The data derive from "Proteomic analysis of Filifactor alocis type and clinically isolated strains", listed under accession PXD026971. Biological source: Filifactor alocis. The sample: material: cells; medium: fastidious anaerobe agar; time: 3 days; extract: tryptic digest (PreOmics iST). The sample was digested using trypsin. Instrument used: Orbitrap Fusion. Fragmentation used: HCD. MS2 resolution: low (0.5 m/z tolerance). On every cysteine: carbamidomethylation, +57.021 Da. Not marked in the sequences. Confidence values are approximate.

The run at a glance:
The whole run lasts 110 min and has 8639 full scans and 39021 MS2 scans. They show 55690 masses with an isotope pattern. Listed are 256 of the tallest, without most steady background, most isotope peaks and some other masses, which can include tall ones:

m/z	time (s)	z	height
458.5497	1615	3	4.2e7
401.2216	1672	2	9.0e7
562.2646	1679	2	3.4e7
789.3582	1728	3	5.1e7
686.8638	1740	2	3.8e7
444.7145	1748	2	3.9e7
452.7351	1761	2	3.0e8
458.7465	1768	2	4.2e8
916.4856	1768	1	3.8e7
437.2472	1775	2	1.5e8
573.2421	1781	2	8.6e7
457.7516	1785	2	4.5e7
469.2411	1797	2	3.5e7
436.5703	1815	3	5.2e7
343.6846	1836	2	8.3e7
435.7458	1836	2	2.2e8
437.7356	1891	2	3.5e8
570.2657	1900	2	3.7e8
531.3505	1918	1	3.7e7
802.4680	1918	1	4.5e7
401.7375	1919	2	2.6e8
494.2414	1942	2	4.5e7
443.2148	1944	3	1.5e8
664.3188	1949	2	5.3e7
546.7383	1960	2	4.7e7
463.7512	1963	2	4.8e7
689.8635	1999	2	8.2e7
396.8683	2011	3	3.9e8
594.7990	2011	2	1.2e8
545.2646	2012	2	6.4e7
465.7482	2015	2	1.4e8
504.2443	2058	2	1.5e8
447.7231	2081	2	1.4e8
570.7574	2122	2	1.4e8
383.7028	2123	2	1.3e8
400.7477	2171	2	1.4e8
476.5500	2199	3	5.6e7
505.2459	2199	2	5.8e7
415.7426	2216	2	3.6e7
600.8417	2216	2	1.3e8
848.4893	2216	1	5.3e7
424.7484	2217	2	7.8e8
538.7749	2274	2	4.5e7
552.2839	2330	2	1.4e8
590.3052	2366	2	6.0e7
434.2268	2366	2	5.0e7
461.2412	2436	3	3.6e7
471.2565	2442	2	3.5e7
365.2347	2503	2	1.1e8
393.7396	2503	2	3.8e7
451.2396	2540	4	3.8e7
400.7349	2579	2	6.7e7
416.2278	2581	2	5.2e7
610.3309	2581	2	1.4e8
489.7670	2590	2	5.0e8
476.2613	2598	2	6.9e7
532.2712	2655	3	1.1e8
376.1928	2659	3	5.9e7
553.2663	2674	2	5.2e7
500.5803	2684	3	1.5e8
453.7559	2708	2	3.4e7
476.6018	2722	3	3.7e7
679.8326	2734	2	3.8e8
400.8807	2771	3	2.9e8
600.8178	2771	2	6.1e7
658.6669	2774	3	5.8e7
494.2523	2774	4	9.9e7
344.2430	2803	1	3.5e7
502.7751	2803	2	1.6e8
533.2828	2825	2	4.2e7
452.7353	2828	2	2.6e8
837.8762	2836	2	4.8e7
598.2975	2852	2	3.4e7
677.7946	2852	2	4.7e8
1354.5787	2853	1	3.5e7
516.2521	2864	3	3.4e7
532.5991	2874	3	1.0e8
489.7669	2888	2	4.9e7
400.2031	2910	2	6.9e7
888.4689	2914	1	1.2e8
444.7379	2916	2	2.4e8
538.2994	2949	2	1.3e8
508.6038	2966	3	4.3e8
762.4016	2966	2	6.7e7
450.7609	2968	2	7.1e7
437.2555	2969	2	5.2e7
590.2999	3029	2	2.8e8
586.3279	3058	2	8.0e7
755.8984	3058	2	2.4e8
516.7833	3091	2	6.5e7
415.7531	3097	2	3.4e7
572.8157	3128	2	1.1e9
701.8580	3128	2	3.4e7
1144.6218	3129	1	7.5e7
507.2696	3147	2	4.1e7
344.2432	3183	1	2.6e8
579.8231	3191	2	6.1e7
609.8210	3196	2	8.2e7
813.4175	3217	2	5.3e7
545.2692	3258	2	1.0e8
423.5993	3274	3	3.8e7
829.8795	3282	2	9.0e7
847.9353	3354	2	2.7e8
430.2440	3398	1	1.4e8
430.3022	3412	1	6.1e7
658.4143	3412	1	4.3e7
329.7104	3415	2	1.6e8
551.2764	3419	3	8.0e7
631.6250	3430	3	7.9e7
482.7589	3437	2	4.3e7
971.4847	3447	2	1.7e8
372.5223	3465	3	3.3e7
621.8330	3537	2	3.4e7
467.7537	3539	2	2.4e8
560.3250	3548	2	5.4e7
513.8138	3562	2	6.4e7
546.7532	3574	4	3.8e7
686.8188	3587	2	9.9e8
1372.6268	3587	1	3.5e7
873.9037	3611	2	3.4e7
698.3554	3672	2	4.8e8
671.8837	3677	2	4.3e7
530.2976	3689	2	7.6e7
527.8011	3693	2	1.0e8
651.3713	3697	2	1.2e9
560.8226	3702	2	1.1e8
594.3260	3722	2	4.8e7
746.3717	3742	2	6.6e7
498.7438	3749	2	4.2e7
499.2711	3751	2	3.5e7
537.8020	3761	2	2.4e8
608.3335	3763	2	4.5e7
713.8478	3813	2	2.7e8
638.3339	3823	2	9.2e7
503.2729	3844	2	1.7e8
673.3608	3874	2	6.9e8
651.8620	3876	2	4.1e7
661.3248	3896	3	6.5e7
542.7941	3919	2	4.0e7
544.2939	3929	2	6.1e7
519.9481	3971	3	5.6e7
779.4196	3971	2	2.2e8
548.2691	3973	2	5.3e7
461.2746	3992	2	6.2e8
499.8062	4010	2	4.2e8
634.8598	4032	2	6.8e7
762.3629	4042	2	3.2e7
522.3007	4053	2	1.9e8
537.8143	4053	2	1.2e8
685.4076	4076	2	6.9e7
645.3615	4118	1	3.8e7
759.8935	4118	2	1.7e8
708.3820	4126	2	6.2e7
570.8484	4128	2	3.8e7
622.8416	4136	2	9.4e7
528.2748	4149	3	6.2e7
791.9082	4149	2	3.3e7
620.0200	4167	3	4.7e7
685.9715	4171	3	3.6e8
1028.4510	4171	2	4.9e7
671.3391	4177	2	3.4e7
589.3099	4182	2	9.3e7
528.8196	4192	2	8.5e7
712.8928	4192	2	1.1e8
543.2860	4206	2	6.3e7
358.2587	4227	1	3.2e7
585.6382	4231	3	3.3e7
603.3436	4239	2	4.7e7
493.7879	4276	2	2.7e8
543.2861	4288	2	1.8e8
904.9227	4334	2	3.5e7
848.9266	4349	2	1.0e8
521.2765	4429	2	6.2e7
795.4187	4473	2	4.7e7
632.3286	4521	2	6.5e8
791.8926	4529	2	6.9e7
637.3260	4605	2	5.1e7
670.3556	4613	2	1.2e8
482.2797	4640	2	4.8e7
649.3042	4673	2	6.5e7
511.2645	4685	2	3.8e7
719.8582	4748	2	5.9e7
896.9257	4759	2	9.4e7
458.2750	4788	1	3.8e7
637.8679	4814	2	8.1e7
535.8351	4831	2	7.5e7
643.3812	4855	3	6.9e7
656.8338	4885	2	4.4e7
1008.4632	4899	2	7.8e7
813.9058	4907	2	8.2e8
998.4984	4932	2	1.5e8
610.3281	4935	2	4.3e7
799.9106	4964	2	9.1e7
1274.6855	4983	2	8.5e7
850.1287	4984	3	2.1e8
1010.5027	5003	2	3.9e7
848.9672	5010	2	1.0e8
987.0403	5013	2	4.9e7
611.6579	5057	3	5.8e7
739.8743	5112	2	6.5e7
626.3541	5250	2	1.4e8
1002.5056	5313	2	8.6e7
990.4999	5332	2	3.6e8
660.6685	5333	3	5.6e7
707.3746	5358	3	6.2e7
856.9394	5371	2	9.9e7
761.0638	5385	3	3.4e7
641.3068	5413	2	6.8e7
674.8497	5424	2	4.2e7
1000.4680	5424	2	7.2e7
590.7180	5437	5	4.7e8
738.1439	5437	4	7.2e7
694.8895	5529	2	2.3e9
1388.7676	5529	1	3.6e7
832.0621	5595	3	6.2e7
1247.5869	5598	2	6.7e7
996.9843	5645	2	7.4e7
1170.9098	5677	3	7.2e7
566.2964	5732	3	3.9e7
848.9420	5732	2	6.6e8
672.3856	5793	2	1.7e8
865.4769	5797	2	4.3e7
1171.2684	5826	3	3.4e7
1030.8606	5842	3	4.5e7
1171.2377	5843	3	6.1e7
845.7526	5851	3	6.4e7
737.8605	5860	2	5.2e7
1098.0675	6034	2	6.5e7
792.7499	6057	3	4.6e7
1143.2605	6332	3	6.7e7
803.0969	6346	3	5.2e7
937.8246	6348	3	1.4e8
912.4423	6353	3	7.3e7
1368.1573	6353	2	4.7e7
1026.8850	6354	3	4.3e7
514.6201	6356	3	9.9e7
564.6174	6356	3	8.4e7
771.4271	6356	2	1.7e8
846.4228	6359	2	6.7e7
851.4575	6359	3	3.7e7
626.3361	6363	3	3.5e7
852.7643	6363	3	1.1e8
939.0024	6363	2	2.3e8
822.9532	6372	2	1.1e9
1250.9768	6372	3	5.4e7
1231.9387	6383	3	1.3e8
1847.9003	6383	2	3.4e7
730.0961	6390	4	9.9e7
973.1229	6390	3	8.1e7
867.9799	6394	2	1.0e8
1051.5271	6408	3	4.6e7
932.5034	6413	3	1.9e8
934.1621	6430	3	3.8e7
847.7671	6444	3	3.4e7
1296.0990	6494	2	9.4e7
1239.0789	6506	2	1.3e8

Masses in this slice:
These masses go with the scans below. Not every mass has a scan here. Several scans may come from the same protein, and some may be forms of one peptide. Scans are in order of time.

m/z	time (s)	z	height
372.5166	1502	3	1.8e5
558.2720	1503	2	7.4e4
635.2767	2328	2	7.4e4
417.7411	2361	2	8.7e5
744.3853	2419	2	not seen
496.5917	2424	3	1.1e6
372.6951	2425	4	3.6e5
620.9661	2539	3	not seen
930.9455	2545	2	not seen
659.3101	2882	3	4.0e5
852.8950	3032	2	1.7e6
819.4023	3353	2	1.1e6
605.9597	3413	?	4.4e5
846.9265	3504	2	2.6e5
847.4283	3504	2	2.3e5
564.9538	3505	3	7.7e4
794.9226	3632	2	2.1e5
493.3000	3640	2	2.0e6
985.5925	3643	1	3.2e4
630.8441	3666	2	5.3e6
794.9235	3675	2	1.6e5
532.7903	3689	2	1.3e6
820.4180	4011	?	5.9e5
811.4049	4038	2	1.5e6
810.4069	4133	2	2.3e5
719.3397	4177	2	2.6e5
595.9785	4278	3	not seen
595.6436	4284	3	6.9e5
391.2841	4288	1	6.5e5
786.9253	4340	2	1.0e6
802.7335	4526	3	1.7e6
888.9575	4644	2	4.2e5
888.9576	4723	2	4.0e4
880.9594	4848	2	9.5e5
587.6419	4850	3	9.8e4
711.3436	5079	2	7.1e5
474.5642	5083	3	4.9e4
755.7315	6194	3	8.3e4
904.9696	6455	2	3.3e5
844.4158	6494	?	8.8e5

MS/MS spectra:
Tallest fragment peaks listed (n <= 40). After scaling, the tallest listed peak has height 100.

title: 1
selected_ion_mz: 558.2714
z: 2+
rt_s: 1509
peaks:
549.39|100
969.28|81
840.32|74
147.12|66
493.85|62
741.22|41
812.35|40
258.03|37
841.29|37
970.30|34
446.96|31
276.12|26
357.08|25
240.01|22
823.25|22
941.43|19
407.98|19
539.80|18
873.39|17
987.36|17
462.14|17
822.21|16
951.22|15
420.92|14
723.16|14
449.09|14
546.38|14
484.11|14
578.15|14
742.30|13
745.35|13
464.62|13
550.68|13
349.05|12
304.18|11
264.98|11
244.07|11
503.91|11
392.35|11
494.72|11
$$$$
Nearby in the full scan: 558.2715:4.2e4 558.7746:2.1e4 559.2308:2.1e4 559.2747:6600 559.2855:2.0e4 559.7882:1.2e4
Possible peptides:
1. EYREYVEK	0.99
Explained peaks:
mz,ion
549.39,parent-H2O^2
969.28,b7
840.32,b6
147.12,y1
493.85,y7^2
741.22,b5
841.29,b6 iso1
970.30,b7 iso1
276.12,y2
357.08,y3-H2O
823.25,y6 or b6-NH3
822.21,b6-H2O
951.22,b7-H2O
420.92,b6^2 or a3
723.16,b5-H2O
449.09,b3
578.15,b4
742.30,b5 iso1
264.98,a2

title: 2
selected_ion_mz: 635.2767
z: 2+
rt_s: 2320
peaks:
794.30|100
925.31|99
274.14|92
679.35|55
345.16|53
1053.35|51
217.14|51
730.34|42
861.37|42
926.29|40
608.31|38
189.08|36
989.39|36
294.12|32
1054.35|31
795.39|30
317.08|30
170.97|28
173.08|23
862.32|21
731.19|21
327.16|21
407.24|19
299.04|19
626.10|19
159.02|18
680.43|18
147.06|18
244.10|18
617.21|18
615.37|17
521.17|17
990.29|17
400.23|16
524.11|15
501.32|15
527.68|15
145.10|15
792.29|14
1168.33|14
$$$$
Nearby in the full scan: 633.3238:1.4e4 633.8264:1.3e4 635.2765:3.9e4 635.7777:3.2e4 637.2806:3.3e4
Possible peptides:
1. TDGAMDASNLM[Oxidation]K	0.99
Explained peaks:
mz,ion
794.30,y7
925.31,y8
274.14,b3
679.35,y6
345.16,b4
1053.35,y10
217.14,b2
926.29,y8 iso1
608.31,y5
189.08,a2
294.12,y2
1054.35,y10 iso1
795.39,y7 iso1
317.08,a4
327.16,b4-H2O
407.24,y3
626.10,parent-H2O^2
680.43,y6 iso1
147.06,y1
521.17,y4

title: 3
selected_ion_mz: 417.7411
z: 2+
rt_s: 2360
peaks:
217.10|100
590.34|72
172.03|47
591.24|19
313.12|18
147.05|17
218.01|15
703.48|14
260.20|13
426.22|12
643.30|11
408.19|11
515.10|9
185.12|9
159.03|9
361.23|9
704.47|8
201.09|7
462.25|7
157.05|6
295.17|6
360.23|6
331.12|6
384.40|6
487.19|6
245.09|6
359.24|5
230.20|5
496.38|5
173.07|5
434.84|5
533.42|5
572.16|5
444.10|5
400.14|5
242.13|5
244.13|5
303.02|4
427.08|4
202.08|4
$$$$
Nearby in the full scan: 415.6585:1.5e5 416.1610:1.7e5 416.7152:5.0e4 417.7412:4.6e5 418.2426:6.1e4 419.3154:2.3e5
Possible peptides:
1. MIGATTLK	0.99
Explained peaks:
mz,ion
217.10,a2
590.34,y6
591.24,y6 iso1
147.05,y1
703.48,y7
260.20,y2
361.23,y3
462.25,y4
245.09,b2
533.42,y5
242.13,y2-H2O

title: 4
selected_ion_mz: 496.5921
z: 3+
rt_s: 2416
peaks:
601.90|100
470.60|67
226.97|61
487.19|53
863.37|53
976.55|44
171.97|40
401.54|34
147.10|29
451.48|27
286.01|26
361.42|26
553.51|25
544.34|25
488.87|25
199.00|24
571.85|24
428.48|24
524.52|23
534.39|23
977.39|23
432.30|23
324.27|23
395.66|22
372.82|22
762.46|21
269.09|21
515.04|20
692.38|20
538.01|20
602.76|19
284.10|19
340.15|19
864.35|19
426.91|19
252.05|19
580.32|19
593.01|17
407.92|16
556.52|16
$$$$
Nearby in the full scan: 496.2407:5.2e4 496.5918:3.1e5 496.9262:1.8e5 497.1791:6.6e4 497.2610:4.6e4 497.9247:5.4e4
Possible peptides:
1. NGNPEITDLHLHK	0.99
Explained peaks:
mz,ion
601.90,y10^2
863.37,y7
976.55,y8
171.97,b2
401.54,y10^3
147.10,y1
286.01,b3
553.51,y9^2
544.34,y9-H2O^2
488.87,y8^2
534.39,y4
977.39,y8 iso1
432.30,y7^2
324.27,y5^2
372.82,y6-H2O^2
762.46,y6
269.09,b3-NH3
284.10,y2
864.35,y7 iso1

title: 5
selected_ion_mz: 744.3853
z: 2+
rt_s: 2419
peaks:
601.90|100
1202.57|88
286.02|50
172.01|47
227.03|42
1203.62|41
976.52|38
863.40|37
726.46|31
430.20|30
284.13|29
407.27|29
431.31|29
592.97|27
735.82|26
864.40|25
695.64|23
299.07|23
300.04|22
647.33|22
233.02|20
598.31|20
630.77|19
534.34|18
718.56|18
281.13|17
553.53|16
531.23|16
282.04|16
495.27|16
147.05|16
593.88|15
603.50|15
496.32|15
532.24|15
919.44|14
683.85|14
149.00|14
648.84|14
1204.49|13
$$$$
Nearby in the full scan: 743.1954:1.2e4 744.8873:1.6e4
Same neutral mass as scan 4, at another charge and at about the same time. The peaks in common include that scan's b3, y1, y2, y4, y7, y8, y9^2 and y10^2.
Possible peptides:
1. NGNPEITDLHLHK	0.99
Explained peaks:
mz,ion
601.90,y10^2
1202.57,y10
286.02,b3
172.01,b2
1203.62,y10 iso1
976.52,y8
863.40,y7
726.46,b7
284.13,y2
592.97,y10-H2O^2
864.40,y7 iso1
647.33,y5
534.34,y4
553.53,y9^2
495.27,b5-NH3
147.05,y1

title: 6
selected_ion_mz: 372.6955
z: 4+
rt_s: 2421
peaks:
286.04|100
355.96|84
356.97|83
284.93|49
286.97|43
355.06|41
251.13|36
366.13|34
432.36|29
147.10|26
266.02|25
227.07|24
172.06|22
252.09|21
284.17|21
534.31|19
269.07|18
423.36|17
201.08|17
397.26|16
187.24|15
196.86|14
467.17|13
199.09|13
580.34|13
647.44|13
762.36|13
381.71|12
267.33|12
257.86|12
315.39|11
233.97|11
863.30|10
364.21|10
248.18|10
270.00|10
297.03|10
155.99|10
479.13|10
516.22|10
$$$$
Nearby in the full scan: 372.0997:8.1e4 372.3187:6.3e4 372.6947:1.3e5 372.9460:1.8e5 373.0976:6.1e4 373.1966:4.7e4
Same neutral mass as scan 4, in a different charge state and at about the same time. Recurring here: scan 4's b2, b3, y1, y2, y4, y6 and y7^2.
Possible peptides:
1. NGNPEITDLHLHK	0.99
Explained peaks:
mz,ion
286.04,b3
366.13,b4-NH3
432.36,y7^2
147.10,y1
172.06,b2
284.17,y2
534.31,y4
269.07,b3-NH3
423.36,y7-H2O^2
397.26,y3
199.09,y3^2
647.44,y5
762.36,y6
381.71,y6^2

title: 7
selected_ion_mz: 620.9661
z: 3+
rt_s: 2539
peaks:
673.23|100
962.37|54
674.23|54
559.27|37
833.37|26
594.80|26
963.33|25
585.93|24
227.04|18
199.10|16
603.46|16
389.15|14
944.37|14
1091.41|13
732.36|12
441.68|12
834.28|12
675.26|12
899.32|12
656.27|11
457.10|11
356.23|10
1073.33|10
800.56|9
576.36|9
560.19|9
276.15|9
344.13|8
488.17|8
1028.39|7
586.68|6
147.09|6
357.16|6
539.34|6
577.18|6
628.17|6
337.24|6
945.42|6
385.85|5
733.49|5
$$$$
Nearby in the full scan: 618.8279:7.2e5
Possible peptides:
1. RVTSDNPEETEDVLEK	0.99
Explained peaks:
mz,ion
673.23,b6
962.37,y8
674.23,b6 iso1
559.27,b5
833.37,y7
594.80,y10^2
963.33,y8 iso1
585.93,y10-H2O^2
389.15,y3
944.37,y8-H2O
1091.41,y9
732.36,y6
441.68,b8-NH3^2 or b8-H2O^2
834.28,y7 iso1
899.32,b8
656.27,b6-NH3
560.19,b5 iso1
276.15,y2
488.17,y4
1028.39,b9
147.09,y1
357.16,b3
337.24,b6^2
945.42,y8-H2O iso1
385.85,b7^2
733.49,y6 iso1

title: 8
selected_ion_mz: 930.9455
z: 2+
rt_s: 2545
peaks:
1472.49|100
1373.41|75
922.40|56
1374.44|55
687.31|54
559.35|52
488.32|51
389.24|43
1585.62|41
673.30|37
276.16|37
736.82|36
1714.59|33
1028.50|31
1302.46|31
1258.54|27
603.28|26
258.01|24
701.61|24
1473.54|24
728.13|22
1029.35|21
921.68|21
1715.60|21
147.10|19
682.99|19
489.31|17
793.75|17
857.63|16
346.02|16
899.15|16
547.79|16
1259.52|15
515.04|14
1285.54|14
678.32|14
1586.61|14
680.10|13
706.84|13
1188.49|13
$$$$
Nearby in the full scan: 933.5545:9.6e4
The same neutral mass as scan 7, in a different charge state and at about the same time. Shared peaks include that scan's b5, b6, b9, y1, y2, y3 and y4.
Possible peptides:
1. RVTSDNPEETEDVLEK	0.99
Explained peaks:
mz,ion
1472.49,b13
922.40,parent-H2O^2
687.31,b12^2
559.35,b5
488.32,y4
389.24,y3
1585.62,b14
673.30,b6
276.16,y2
736.82,b13^2
1028.50,b9
1302.46,y11
1258.54,b11
603.28,y5
1473.54,b13 iso1
1029.35,b9 iso1
147.10,y1
489.31,y4 iso1
1259.52,b11 iso1
515.04,b9^2
1285.54,y11-NH3
678.32,b12-H2O^2
1586.61,b14 iso1
1188.49,y10

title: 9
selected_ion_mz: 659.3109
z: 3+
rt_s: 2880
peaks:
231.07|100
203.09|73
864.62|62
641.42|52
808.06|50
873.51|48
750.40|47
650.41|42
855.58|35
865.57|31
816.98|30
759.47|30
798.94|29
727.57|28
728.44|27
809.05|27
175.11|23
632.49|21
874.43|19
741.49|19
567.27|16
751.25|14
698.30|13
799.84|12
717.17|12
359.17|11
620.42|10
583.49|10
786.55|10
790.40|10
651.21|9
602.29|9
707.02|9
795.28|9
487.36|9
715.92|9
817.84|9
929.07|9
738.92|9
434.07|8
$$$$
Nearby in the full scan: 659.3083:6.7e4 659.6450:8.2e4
Possible peptides:
1. TELDSMPQELDDDRRR	0.99
Explained peaks:
mz,ion
231.07,b2
203.09,a2
873.51,y14^2
650.41,y10^2
816.98,y13^2
759.47,y12^2
175.11,y1
717.17,y5
359.17,y5^2 or y8^3
602.29,y4
707.02,y11-H2O^2
487.36,y3
715.92,y11^2
929.07,y15-H2O^2
434.07,y10^3

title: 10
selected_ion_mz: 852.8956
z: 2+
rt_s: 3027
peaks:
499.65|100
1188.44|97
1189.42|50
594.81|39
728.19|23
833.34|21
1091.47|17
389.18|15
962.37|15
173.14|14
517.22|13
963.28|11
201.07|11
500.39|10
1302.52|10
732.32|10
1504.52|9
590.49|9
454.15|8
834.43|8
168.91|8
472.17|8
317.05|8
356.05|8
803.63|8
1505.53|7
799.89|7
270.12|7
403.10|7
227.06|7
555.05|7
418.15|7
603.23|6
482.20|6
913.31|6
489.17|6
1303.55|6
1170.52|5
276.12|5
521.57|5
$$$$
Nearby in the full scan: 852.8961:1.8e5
Against scan 8, the neutral mass is about 156.10 Da lighter. The peaks in common include that scan's y2, y3, y5, y10 and y11. Shifted by that mass: that scan's b5 to 403.10 (b4 here), b6 to 517.22 (b5 here).
Possible peptides:
1. VTSDNPEETEDVLEK	0.99
Explained peaks:
mz,ion
1188.44,y10
1189.42,y10 iso1
594.81,y10^2
833.34,y7
1091.47,y9
389.18,y3
962.37,y8
173.14,a2
517.22,b5
963.28,y8 iso1
201.07,b2
1302.52,y11
732.32,y6
1504.52,y13
834.43,y7 iso1
803.63,y14^2
1505.53,y13 iso1
270.12,b3-H2O
403.10,b4
603.23,y5
482.20,y8^2
489.17,a5
1303.55,y11 iso1
1170.52,y10-H2O
276.12,y2

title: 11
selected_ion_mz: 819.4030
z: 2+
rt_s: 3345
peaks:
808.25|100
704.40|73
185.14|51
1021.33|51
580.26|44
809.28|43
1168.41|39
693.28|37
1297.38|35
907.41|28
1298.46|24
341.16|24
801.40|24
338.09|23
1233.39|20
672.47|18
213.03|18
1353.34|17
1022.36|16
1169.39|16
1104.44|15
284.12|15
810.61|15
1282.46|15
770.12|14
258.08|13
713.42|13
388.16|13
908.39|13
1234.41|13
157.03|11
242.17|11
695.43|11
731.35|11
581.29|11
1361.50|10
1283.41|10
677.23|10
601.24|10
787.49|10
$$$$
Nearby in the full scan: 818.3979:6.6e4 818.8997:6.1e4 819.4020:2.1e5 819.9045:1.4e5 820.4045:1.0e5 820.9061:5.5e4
Possible peptides:
1. VLQEM[Oxidation]NVDINQYR	0.99
Explained peaks:
mz,ion
808.25,y6
704.40,y11-H2O^2
185.14,a2
1021.33,y8
580.26,y4
809.28,y6 iso1
1168.41,y9
693.28,y5
1297.38,y10
907.41,y7
1298.46,y10 iso1
341.16,b3
338.09,y2
213.03,b2
1022.36,y8 iso1
1169.39,y9 iso1
810.61,parent-H2O^2
1282.46,b11-H2O
770.12,y12^2
713.42,y11^2
908.39,y7 iso1
157.03,y1-H2O
731.35,b6
581.29,y4 iso1
1283.41,b11-H2O iso1

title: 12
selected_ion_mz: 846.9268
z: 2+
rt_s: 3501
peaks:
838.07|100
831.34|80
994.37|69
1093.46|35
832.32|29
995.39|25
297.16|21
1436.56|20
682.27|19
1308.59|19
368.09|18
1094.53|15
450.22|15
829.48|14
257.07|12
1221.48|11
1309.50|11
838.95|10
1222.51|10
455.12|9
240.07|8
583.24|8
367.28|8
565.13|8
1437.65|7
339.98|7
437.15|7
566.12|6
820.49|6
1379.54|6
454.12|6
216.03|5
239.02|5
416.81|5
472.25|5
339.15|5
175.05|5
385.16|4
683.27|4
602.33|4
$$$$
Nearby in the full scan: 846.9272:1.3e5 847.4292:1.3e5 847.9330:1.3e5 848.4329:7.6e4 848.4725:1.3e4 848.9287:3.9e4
Possible peptides:
1. QQGASQVYPNAVFQR	0.99
Explained peaks:
mz,ion
838.07,parent-H2O^2
831.34,y7
994.37,y8
1093.46,y9
832.32,y7 iso1
995.39,y8 iso1
297.16,b3-NH3
1436.56,y13
682.27,b7-NH3
1308.59,y11
368.09,b4-NH3
1094.53,y9 iso1
450.22,y3
257.07,b2
1221.48,y10
1309.50,y11 iso1
1222.51,y10 iso1
455.12,b5-NH3
240.07,b2-NH3
583.24,b6-NH3
1437.65,y13 iso1
1379.54,y12
454.12,b5-H2O
239.02,b2-H2O
472.25,b5
175.05,y1
385.16,b4
683.27,b7-NH3 iso1
602.33,y5-H2O

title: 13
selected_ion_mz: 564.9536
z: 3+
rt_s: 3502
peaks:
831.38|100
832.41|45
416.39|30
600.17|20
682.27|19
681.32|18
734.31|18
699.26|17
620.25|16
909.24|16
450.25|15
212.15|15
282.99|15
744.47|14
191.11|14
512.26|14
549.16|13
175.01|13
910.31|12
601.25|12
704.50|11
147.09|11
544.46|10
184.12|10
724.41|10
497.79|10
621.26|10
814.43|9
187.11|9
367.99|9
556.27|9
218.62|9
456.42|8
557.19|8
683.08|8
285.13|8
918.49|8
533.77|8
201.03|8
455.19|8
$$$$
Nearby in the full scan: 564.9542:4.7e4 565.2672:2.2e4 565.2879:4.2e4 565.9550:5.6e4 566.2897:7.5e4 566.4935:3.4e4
Same neutral mass as scan 12, at another charge and at about the same time. Shared peaks include that scan's y1, y3 and y7.
Possible peptides:
1. QQGASQVYPNAVFQR	0.99
Explained peaks:
mz,ion
831.38,y7
832.41,y7 iso1
416.39,y7^2
600.17,b6
681.32,y12-H2O^2 or b7-H2O
734.31,y6
699.26,b7
620.25,y5
450.25,y3
549.16,y4
175.01,y1
497.79,y8^2
285.13,y2-H2O
455.19,b5-NH3

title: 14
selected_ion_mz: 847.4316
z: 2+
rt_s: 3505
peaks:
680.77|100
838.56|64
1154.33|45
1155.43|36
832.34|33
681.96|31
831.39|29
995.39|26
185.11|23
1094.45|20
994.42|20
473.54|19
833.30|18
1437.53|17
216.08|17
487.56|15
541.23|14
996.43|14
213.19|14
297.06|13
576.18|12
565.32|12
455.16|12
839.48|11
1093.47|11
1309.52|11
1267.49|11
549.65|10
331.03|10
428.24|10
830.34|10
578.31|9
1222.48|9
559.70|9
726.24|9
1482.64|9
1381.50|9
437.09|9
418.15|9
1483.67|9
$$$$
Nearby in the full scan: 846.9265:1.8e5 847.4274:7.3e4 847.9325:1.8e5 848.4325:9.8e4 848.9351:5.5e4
Possible peptides:
1. QQGASQVYPNAVFQR isolated at M+1	0.50
2. QQGASQVYPN[Deamidated]AVFQR	0.10
3. QQGASQ[Deamidated]VYPNAVFQR	0.05
Explained peaks for the leading candidate:
mz,ion
831.39,y7
994.42,y8
297.06,b3-NH3
455.16,b5-NH3
1093.47,y9

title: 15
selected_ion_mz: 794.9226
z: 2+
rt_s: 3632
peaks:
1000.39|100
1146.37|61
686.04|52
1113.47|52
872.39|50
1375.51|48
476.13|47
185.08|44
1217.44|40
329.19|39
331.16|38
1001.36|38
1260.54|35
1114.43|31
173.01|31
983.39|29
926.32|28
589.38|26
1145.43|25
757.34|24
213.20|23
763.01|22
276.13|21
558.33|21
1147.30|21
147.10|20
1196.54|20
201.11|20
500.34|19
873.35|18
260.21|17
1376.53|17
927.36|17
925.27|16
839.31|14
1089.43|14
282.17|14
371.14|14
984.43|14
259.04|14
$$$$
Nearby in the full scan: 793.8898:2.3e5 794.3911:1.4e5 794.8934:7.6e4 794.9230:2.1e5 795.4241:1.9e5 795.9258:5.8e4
Possible peptides:
1. SLQM[Oxidation]IQDAQNIAIK	0.99
Explained peaks:
mz,ion
1000.39,y9
1113.47,y10
872.39,y8
476.13,b4
329.19,b3
331.16,y3
1001.36,y9 iso1
1260.54,y11
1114.43,y10 iso1
173.01,a2
983.39,y9-NH3
589.38,b5
1145.43,b10
757.34,y7
558.33,y5
147.10,y1
201.11,b2
873.35,y8 iso1
260.21,y2
984.43,y9-NH3 iso1

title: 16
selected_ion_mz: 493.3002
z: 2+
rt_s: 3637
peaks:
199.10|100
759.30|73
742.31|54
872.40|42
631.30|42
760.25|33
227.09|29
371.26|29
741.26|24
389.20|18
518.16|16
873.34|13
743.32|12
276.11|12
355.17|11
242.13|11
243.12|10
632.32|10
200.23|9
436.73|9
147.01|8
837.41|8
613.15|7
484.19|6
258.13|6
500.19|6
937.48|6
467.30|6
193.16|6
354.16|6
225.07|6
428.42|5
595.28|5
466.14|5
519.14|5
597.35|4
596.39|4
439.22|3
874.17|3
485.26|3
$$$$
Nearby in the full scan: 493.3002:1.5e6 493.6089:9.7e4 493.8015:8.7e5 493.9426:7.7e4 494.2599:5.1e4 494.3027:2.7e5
Possible peptides:
1. ILQLEIEK	0.99
Explained peaks:
mz,ion
199.10,a2
759.30,y6
742.31,y6-NH3
872.40,y7
631.30,y5
760.25,y6 iso1
227.09,b2
371.26,y6-H2O^2 or y3-H2O
741.26,y6-H2O
389.20,y3
518.16,y4
873.34,y7 iso1
743.32,y6-NH3 iso1
276.11,y2
355.17,b3
632.32,y5 iso1
436.73,y7^2
147.01,y1
484.19,parent-H2O^2
258.13,y2-H2O
500.19,y4-H2O
519.14,y4 iso1
597.35,b5

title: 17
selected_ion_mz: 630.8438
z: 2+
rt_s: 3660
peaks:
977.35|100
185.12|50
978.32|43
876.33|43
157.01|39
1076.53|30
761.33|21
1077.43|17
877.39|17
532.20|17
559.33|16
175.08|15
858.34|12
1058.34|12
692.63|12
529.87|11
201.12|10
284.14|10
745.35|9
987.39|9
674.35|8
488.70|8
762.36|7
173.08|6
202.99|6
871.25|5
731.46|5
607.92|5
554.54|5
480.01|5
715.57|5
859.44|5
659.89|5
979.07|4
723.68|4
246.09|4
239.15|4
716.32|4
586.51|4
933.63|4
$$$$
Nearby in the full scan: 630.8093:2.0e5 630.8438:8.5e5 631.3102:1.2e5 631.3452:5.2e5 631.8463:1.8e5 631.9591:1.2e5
Possible peptides:
1. ALVTDSDSLIAR	0.99
Explained peaks:
mz,ion
977.35,y9
185.12,b2
978.32,y9 iso1
876.33,y8
157.01,a2
1076.53,y10
761.33,y7
1077.43,y10 iso1
877.39,y8 iso1
559.33,y5
175.08,y1
858.34,y8-H2O
529.87,y10-H2O^2
284.14,b3
674.35,y6
762.36,y7 iso1
246.09,y2

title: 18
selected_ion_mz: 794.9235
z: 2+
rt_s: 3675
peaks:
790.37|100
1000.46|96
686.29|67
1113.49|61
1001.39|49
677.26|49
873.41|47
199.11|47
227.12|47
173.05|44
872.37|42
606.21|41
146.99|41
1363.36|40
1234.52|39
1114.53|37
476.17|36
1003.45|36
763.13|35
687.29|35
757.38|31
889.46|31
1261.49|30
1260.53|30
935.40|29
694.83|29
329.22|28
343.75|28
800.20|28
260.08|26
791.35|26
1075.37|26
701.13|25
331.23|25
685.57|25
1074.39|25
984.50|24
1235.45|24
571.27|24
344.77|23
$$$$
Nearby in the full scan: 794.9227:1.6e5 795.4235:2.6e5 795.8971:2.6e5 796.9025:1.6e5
Same precursor as scan 15. Shared peaks include scan 15's y1, y2, y3, y7, y8, y9, y10 and y11.
Possible peptides:
1. SLQM[Oxidation]IQDAQNIAIK	0.99
Explained peaks:
mz,ion
1000.46,y9
686.29,y6
1113.49,y10
1001.39,y9 iso1
173.05,a2
872.37,y8
146.99,y1
1114.53,y10 iso1
476.17,b4
687.29,y6 iso1
757.38,y7
1260.53,y11
694.83,y12^2
329.22,b3
260.08,y2
331.23,y3
571.27,b5-H2O

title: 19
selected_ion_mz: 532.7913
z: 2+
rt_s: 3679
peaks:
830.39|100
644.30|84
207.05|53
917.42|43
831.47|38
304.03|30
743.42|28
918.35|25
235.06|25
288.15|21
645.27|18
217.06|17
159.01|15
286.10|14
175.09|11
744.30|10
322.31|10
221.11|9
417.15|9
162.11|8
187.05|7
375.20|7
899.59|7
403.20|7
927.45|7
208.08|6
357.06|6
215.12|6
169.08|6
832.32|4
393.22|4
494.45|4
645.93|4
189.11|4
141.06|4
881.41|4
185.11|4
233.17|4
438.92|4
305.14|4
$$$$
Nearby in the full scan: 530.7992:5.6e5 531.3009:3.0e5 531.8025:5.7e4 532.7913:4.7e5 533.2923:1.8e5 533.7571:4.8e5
Possible peptides:
1. FSSVLNEIR	0.99
Explained peaks:
mz,ion
830.39,y7
644.30,y5
207.05,a2
917.42,y8
831.47,y7 iso1
304.03,b3-H2O
743.42,y6
918.35,y8 iso1
235.06,b2
288.15,y2
645.27,y5 iso1
217.06,b2-H2O
175.09,y1
744.30,y6 iso1
417.15,y3
899.59,y8-H2O
403.20,b4-H2O
393.22,a4

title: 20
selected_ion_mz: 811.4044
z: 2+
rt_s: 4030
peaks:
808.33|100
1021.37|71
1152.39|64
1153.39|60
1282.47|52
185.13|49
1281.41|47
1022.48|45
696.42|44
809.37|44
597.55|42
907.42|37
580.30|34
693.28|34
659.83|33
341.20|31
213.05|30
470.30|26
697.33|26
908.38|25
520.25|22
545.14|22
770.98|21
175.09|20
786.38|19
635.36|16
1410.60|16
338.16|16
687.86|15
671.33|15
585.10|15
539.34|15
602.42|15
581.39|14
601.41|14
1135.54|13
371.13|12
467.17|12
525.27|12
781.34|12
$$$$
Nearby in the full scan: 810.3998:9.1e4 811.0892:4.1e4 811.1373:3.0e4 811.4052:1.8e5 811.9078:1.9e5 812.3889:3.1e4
Against scan 11, the neutral mass is about 16.00 Da lighter. Recurring here: that scan's b2, b3, y2, y4, y5, y6, y7 and y8. Moved by the same mass: that scan's y9 to 1152.39, y10 to 1281.41.
Possible peptides:
1. VLQEMNVDINQYR	0.99
Explained peaks:
mz,ion
808.33,y6
1021.37,y8
1152.39,y9
185.13,a2
1281.41,y10
1022.48,y8 iso1
696.42,y11-H2O^2
809.37,y6 iso1
907.42,y7
580.30,y4
693.28,y5
341.20,b3
213.05,b2
470.30,b4
908.38,y7 iso1
175.09,y1
786.38,a7
338.16,y2
581.39,y4 iso1
601.41,b5
1135.54,y9-NH3

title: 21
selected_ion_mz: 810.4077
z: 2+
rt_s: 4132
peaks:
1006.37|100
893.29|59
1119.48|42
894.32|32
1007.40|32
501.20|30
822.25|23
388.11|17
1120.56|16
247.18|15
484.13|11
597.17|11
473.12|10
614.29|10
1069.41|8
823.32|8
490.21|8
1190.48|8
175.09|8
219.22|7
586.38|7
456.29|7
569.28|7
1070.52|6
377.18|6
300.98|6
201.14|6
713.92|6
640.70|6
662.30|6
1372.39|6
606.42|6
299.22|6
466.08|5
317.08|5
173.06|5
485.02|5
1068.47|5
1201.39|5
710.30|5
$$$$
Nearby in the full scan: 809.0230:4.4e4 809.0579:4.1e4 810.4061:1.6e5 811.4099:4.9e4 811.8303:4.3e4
Possible peptides:
1. ISDNAIIACATLSDR	0.99
Explained peaks:
mz,ion
1006.37,y9
893.29,y8
1119.48,y10
894.32,y8 iso1
1007.40,y9 iso1
501.20,b5
822.25,y7
1120.56,y10 iso1
484.13,b5-NH3
597.17,b6-NH3
473.12,a5 or y4-NH3
614.29,b6
823.32,y7 iso1
490.21,y4
1190.48,y11
175.09,y1
586.38,a6
377.18,y3
201.14,b2
662.30,y6
173.06,a2

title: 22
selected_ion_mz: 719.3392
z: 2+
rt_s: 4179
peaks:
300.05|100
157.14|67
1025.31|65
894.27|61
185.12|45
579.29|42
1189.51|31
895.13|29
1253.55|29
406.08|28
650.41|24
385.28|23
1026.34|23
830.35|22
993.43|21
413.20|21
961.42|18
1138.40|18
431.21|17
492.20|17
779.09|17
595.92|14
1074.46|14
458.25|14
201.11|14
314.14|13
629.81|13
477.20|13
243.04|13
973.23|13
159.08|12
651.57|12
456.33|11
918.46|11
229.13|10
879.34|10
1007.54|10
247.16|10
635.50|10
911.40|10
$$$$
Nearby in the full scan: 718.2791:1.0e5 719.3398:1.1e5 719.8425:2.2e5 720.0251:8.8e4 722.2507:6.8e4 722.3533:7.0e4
Possible peptides:
1. AIDLMDEASAM[Oxidation]VR	0.99
Explained peaks:
mz,ion
300.05,b3
157.14,a2
1025.31,y9
894.27,y8
185.12,b2
579.29,y5
895.13,y8 iso1
1253.55,y11
650.41,y6
385.28,a4
1026.34,y9 iso1
413.20,b4
1138.40,y10
492.20,y4
779.09,y7
651.57,y6 iso1

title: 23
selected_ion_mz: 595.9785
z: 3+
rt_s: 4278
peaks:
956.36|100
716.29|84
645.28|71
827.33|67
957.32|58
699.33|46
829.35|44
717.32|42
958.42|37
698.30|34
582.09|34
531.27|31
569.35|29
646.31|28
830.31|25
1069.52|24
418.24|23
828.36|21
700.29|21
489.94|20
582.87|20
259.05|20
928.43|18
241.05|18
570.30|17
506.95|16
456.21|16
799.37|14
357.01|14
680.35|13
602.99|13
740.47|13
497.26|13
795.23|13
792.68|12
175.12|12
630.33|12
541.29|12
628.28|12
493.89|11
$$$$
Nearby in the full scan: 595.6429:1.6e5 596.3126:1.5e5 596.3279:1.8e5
Possible peptides:
1. RLEGLEEELANLNER isolated at M+1	0.99
Explained peaks:
mz,ion
956.36,b8
716.29,y6
645.28,y5
827.33,b7
957.32,b8 iso1
829.35,y7
717.32,y6 iso1
698.30,b6
531.27,y4
569.35,b5
646.31,y5 iso1
830.31,y7 iso1
1069.52,b9
418.24,y3
828.36,b7 iso1
456.21,b4
680.35,b6-H2O
175.12,y1
541.29,a5
628.28,y5-NH3 or b11^2

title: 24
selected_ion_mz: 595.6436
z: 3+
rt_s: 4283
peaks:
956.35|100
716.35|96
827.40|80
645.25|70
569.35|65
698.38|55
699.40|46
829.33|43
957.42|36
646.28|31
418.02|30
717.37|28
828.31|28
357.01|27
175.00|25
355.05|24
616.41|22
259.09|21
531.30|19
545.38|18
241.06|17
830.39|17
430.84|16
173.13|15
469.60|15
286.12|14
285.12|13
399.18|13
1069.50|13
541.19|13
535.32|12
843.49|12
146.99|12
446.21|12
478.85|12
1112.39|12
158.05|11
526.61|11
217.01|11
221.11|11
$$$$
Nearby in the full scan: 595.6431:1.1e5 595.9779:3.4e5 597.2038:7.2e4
Possible peptides:
1. RLEGLEEELANLNER	0.99
Explained peaks:
mz,ion
956.35,b8
716.35,y6
827.40,b7
645.25,y5
569.35,b5
698.38,b6
829.33,y7
957.42,b8 iso1
646.28,y5 iso1
418.02,y3
717.37,y6 iso1
828.31,b7 iso1
175.00,y1
531.30,y4
830.39,y7 iso1
469.60,b8-H2O^2
286.12,y2-H2O
285.12,b5^2
399.18,b3
1069.50,b9
535.32,b9^2 or y9-H2O^2
478.85,b8^2
158.05,y1-NH3

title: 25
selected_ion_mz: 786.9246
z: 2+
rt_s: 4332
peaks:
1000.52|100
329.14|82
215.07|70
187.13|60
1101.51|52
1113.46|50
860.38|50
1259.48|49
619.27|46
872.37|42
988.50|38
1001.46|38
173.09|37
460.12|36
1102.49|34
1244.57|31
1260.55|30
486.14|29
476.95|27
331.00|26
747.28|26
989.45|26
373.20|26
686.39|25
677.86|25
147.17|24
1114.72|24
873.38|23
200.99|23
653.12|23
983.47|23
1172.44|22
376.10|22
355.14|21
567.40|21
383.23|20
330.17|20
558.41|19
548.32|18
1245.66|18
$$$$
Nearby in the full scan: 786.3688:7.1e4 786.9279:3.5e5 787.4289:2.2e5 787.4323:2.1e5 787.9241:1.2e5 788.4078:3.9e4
Against scan 15, the neutral mass is about 16.00 Da lighter. The peaks in common include that scan's b2, b3, y1, y3, y5, y8, y9 and y10. Moved by the same mass: that scan's b4 to 460.12, y11 to 1244.57.
Possible peptides:
1. SLQMIQDAQNIAIK	0.99
Explained peaks:
mz,ion
1000.52,y9
329.14,b3
1113.46,y10
872.37,y8
1001.46,y9 iso1
173.09,a2
460.12,b4
1244.57,y11
331.00,y3
686.39,y6
677.86,y12-H2O^2
147.17,y1
873.38,y8 iso1
200.99,b2
983.47,y9-NH3
558.41,y5
548.32,y10-H2O^2
1245.66,y11 iso1

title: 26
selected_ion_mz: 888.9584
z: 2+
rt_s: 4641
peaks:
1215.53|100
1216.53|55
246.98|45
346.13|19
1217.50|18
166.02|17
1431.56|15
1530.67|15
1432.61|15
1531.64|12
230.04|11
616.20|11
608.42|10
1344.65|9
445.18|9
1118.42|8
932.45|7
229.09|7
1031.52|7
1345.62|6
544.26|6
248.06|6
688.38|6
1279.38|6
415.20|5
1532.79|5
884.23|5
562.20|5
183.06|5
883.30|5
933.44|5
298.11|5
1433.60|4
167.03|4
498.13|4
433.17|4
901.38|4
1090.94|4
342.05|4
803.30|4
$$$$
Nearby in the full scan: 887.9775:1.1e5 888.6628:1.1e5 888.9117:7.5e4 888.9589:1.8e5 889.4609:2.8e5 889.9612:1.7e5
Possible peptides:
1. VM[Oxidation]VSEPSVEDTVSILR	0.99
Explained peaks:
mz,ion
1215.53,y11
1216.53,y11 iso1
246.98,b2
346.13,b3
1431.56,y13
1530.67,y14
1432.61,y13 iso1
1531.64,y14 iso1
230.04,b2-NH3
608.42,y11^2
1344.65,y12
1118.42,y10
932.45,y8
229.09,b2-H2O
1031.52,y9
1345.62,y12 iso1
544.26,b5-H2O
688.38,y6
415.20,b4-H2O
562.20,b5
933.44,y8 iso1
433.17,b4
803.30,y7

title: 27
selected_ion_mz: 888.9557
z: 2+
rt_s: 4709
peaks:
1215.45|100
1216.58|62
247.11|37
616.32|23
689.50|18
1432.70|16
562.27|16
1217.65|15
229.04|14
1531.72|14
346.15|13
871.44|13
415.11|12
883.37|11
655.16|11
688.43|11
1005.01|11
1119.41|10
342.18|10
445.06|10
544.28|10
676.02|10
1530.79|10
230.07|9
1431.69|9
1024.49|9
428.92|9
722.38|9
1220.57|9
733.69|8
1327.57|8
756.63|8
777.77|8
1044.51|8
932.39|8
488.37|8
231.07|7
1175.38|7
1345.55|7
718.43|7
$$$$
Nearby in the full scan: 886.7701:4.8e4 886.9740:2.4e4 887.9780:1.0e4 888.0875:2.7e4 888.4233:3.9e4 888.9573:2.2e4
Same precursor as scan 26. Recurring here: scan 26's b2, b3, b5, y6, y8, y11, y13 and y14.
Possible peptides:
1. VM[Oxidation]VSEPSVEDTVSILR	0.90
Explained peaks:
mz,ion
1215.45,y11
1216.58,y11 iso1
247.11,b2
562.27,b5
229.04,b2-H2O
346.15,b3
415.11,b4-H2O
688.43,y6
544.28,b5-H2O
1530.79,y14
1431.69,y13
1327.57,y12-NH3
932.39,y8
488.37,y4
718.43,a7

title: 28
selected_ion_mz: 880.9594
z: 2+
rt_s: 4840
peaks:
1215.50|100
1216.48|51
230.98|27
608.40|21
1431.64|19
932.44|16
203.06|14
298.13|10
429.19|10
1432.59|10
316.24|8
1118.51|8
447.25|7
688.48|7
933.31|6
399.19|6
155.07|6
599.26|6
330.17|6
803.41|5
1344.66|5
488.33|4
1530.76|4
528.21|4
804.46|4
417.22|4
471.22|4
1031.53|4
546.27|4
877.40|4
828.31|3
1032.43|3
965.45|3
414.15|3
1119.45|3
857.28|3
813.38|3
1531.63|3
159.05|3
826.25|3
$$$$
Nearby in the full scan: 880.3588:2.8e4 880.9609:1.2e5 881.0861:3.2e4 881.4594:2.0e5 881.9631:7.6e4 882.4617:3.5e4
Compared with scan 27, the neutral mass is about 15.99 Da lighter. Shared peaks include scan 27's y4, y6, y8, y11, y13 and y14. Shifted by that mass: that scan's b2 to 230.98, b3 to 330.17, b5 to 546.27.
Possible peptides:
1. VMVSEPSVEDTVSILR	0.99
Explained peaks:
mz,ion
1215.50,y11
1216.48,y11 iso1
230.98,b2
608.40,y11^2
1431.64,y13
932.44,y8
203.06,a2
1432.59,y13 iso1
1118.51,y10
688.48,y6
933.31,y8 iso1
399.19,b4-H2O
599.26,y11-H2O^2
330.17,b3
803.41,y7
1344.66,y12
488.33,y4
1530.76,y14
528.21,b5-H2O
417.22,b4
471.22,y4-NH3
1031.53,y9
546.27,b5
1119.45,y10 iso1
1531.63,y14 iso1

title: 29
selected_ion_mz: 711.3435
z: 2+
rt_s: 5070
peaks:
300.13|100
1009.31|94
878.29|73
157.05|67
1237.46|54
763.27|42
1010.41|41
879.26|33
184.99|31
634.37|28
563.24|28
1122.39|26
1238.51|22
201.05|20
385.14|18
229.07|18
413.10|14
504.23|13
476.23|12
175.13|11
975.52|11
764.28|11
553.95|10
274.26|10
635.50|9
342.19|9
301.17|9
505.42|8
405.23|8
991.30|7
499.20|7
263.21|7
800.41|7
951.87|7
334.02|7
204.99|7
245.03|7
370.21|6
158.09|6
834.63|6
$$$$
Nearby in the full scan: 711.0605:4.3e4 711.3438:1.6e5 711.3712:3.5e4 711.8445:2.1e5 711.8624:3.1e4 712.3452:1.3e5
Compared with scan 22, the neutral mass is about 15.99 Da lighter. The peaks in common include scan 22's b2, b3 and b4. Moved by the same mass: scan 22's y4 to 476.23, y5 to 563.24, y6 to 634.37, y7 to 763.27, y8 to 878.29.
Possible peptides:
1. AIDLMDEASAMVR	0.99
Explained peaks:
mz,ion
300.13,b3
1009.31,y9
878.29,y8
157.05,a2
1237.46,y11
763.27,y7
1010.41,y9 iso1
879.26,y8 iso1
184.99,b2
634.37,y6
563.24,y5
1122.39,y10
1238.51,y11 iso1
385.14,a4
413.10,b4
476.23,y4
175.13,y1
764.28,y7 iso1
274.26,y2
635.50,y6 iso1
405.23,y3
991.30,y9-H2O

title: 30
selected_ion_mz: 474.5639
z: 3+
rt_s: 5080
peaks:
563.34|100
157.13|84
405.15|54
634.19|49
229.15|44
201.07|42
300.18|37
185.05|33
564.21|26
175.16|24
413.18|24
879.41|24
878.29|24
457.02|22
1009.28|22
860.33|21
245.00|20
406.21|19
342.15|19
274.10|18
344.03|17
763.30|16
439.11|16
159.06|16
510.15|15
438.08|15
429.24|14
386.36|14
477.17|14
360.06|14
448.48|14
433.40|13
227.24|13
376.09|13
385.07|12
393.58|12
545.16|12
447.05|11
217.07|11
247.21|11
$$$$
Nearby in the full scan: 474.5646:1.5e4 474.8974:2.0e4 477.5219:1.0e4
The same neutral mass as scan 29, at another charge and at about the same time. The peaks in common include scan 29's y1, y2, y3, y5, y6, y7, y8 and y9.
Possible peptides:
1. AIDLMDEASAMVR	0.99
Explained peaks:
mz,ion
563.34,y5
157.13,a2 or y1-H2O
405.15,y3
634.19,y6
300.18,b3
185.05,b2
564.21,y5 iso1
175.16,y1
413.18,b4
878.29,y8
1009.28,y9
860.33,y8-H2O
406.21,y3 iso1
274.10,y2
763.30,y7
545.16,y5-H2O

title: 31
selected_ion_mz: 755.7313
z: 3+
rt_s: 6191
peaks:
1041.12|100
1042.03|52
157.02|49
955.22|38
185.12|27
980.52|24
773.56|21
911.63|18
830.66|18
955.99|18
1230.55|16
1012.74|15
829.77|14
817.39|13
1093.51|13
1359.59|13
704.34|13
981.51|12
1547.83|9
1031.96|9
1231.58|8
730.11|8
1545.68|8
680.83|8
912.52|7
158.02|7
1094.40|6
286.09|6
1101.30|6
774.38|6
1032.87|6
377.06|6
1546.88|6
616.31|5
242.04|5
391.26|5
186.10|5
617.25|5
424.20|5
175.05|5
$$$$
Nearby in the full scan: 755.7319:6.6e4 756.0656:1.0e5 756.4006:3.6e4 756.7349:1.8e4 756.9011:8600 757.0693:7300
Possible peptides:
1. ALGDSYISVEHLYLSLISER	0.99
Explained peaks:
mz,ion
1041.12,y18^2
157.02,a2 or y1-H2O
955.22,y16^2
185.12,b2
980.52,y8
773.56,y13^2
911.63,y15^2
1230.55,y10
1012.74,y17^2
829.77,y14^2
817.39,y7
1093.51,y9
1359.59,y11
704.34,y6
1031.96,y18-H2O^2
1231.58,y10 iso1
730.11,y12^2
1545.68,y13
680.83,y11^2
1094.40,y9 iso1
286.09,y2-H2O
616.31,y10^2
242.04,b3
391.26,y3
175.05,y1

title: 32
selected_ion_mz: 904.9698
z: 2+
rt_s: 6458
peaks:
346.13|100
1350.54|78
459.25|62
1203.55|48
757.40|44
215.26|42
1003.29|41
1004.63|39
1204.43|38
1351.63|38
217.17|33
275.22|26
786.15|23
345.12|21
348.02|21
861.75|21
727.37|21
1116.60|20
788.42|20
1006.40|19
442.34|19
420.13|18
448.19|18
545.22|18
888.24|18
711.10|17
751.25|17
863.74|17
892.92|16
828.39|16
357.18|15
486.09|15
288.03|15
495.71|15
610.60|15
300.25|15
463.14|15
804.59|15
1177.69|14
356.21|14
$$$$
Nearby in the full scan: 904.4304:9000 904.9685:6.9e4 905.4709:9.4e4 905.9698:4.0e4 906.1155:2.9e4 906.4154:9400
Possible peptides:
1. DVMIFSLDMGQLIAGAK	0.99
Explained peaks:
mz,ion
346.13,y4 or b3
1350.54,b12 or y13
459.25,y5
1203.55,y12
757.40,y8
1003.29,y10
1204.43,y12 iso1
275.22,y3
1116.60,y11
788.42,b7-H2O

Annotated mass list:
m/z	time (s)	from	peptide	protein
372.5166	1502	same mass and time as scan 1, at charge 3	EYREYVEK	clpB
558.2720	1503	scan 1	EYREYVEK	clpB
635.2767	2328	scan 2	TDGAMDASNLM[Oxidation]K	clpB
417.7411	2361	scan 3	MIGATTLK	clpB
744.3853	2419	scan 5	NGNPEITDLHLHK	clpB
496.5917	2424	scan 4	NGNPEITDLHLHK	clpB
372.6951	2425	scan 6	NGNPEITDLHLHK	clpB
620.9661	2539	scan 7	RVTSDNPEETEDVLEK	clpB
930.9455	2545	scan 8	RVTSDNPEETEDVLEK	clpB
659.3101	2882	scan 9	TELDSMPQELDDDRRR	clpB
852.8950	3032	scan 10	VTSDNPEETEDVLEK	clpB
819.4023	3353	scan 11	VLQEM[Oxidation]NVDINQYR	clpB
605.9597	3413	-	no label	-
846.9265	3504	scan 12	QQGASQVYPNAVFQR	clpB
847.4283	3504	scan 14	QQGASQVYPNAVFQR isolated at M+1 (uncertain)	clpB, if the peptide is right
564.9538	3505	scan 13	QQGASQVYPNAVFQR	clpB
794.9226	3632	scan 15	SLQM[Oxidation]IQDAQNIAIK	clpB
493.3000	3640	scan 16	ILQLEIEK	clpB
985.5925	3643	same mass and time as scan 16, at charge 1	ILQLEIEK	clpB
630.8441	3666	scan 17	ALVTDSDSLIAR	clpB
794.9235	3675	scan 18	SLQM[Oxidation]IQDAQNIAIK	clpB
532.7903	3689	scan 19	FSSVLNEIR	clpB
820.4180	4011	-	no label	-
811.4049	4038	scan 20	VLQEMNVDINQYR	clpB
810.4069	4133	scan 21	ISDNAIIACATLSDR	clpB
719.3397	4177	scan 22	AIDLMDEASAM[Oxidation]VR	clpB
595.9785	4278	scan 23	RLEGLEEELANLNER isolated at M+1	clpB
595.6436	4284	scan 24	RLEGLEEELANLNER	clpB
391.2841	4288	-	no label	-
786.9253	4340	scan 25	SLQMIQDAQNIAIK	clpB
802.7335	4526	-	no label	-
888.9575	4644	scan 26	VM[Oxidation]VSEPSVEDTVSILR	clpB
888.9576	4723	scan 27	VM[Oxidation]VSEPSVEDTVSILR	clpB
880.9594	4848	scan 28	VMVSEPSVEDTVSILR	clpB
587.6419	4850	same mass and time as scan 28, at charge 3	VMVSEPSVEDTVSILR	clpB
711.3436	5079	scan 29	AIDLMDEASAMVR	clpB
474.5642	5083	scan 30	AIDLMDEASAMVR	clpB
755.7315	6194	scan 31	ALGDSYISVEHLYLSLISER	clpB
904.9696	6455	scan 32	DVMIFSLDMGQLIAGAK	clpB
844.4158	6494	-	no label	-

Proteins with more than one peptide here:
- Scans 1, 2, 3, 4, 5, 6, 7, 8, 9, 10, 11, 12, 13, 15, 16, 17, 18, 19, 20, 21, 22, 23, 24, 25, 26, 27, 28, 29, 30, 31 and 32: 19 peptides of Chaperone protein ClpB (clpB, D6GPV1). These scans cover residues 10-61, 74-88, 99-118, 136-144, 148-163, 234-250, 289-300, 310-325, 336-351, 365-379, 390-426 and 440-454 of its 859 residues. Scan 14 may belong here too.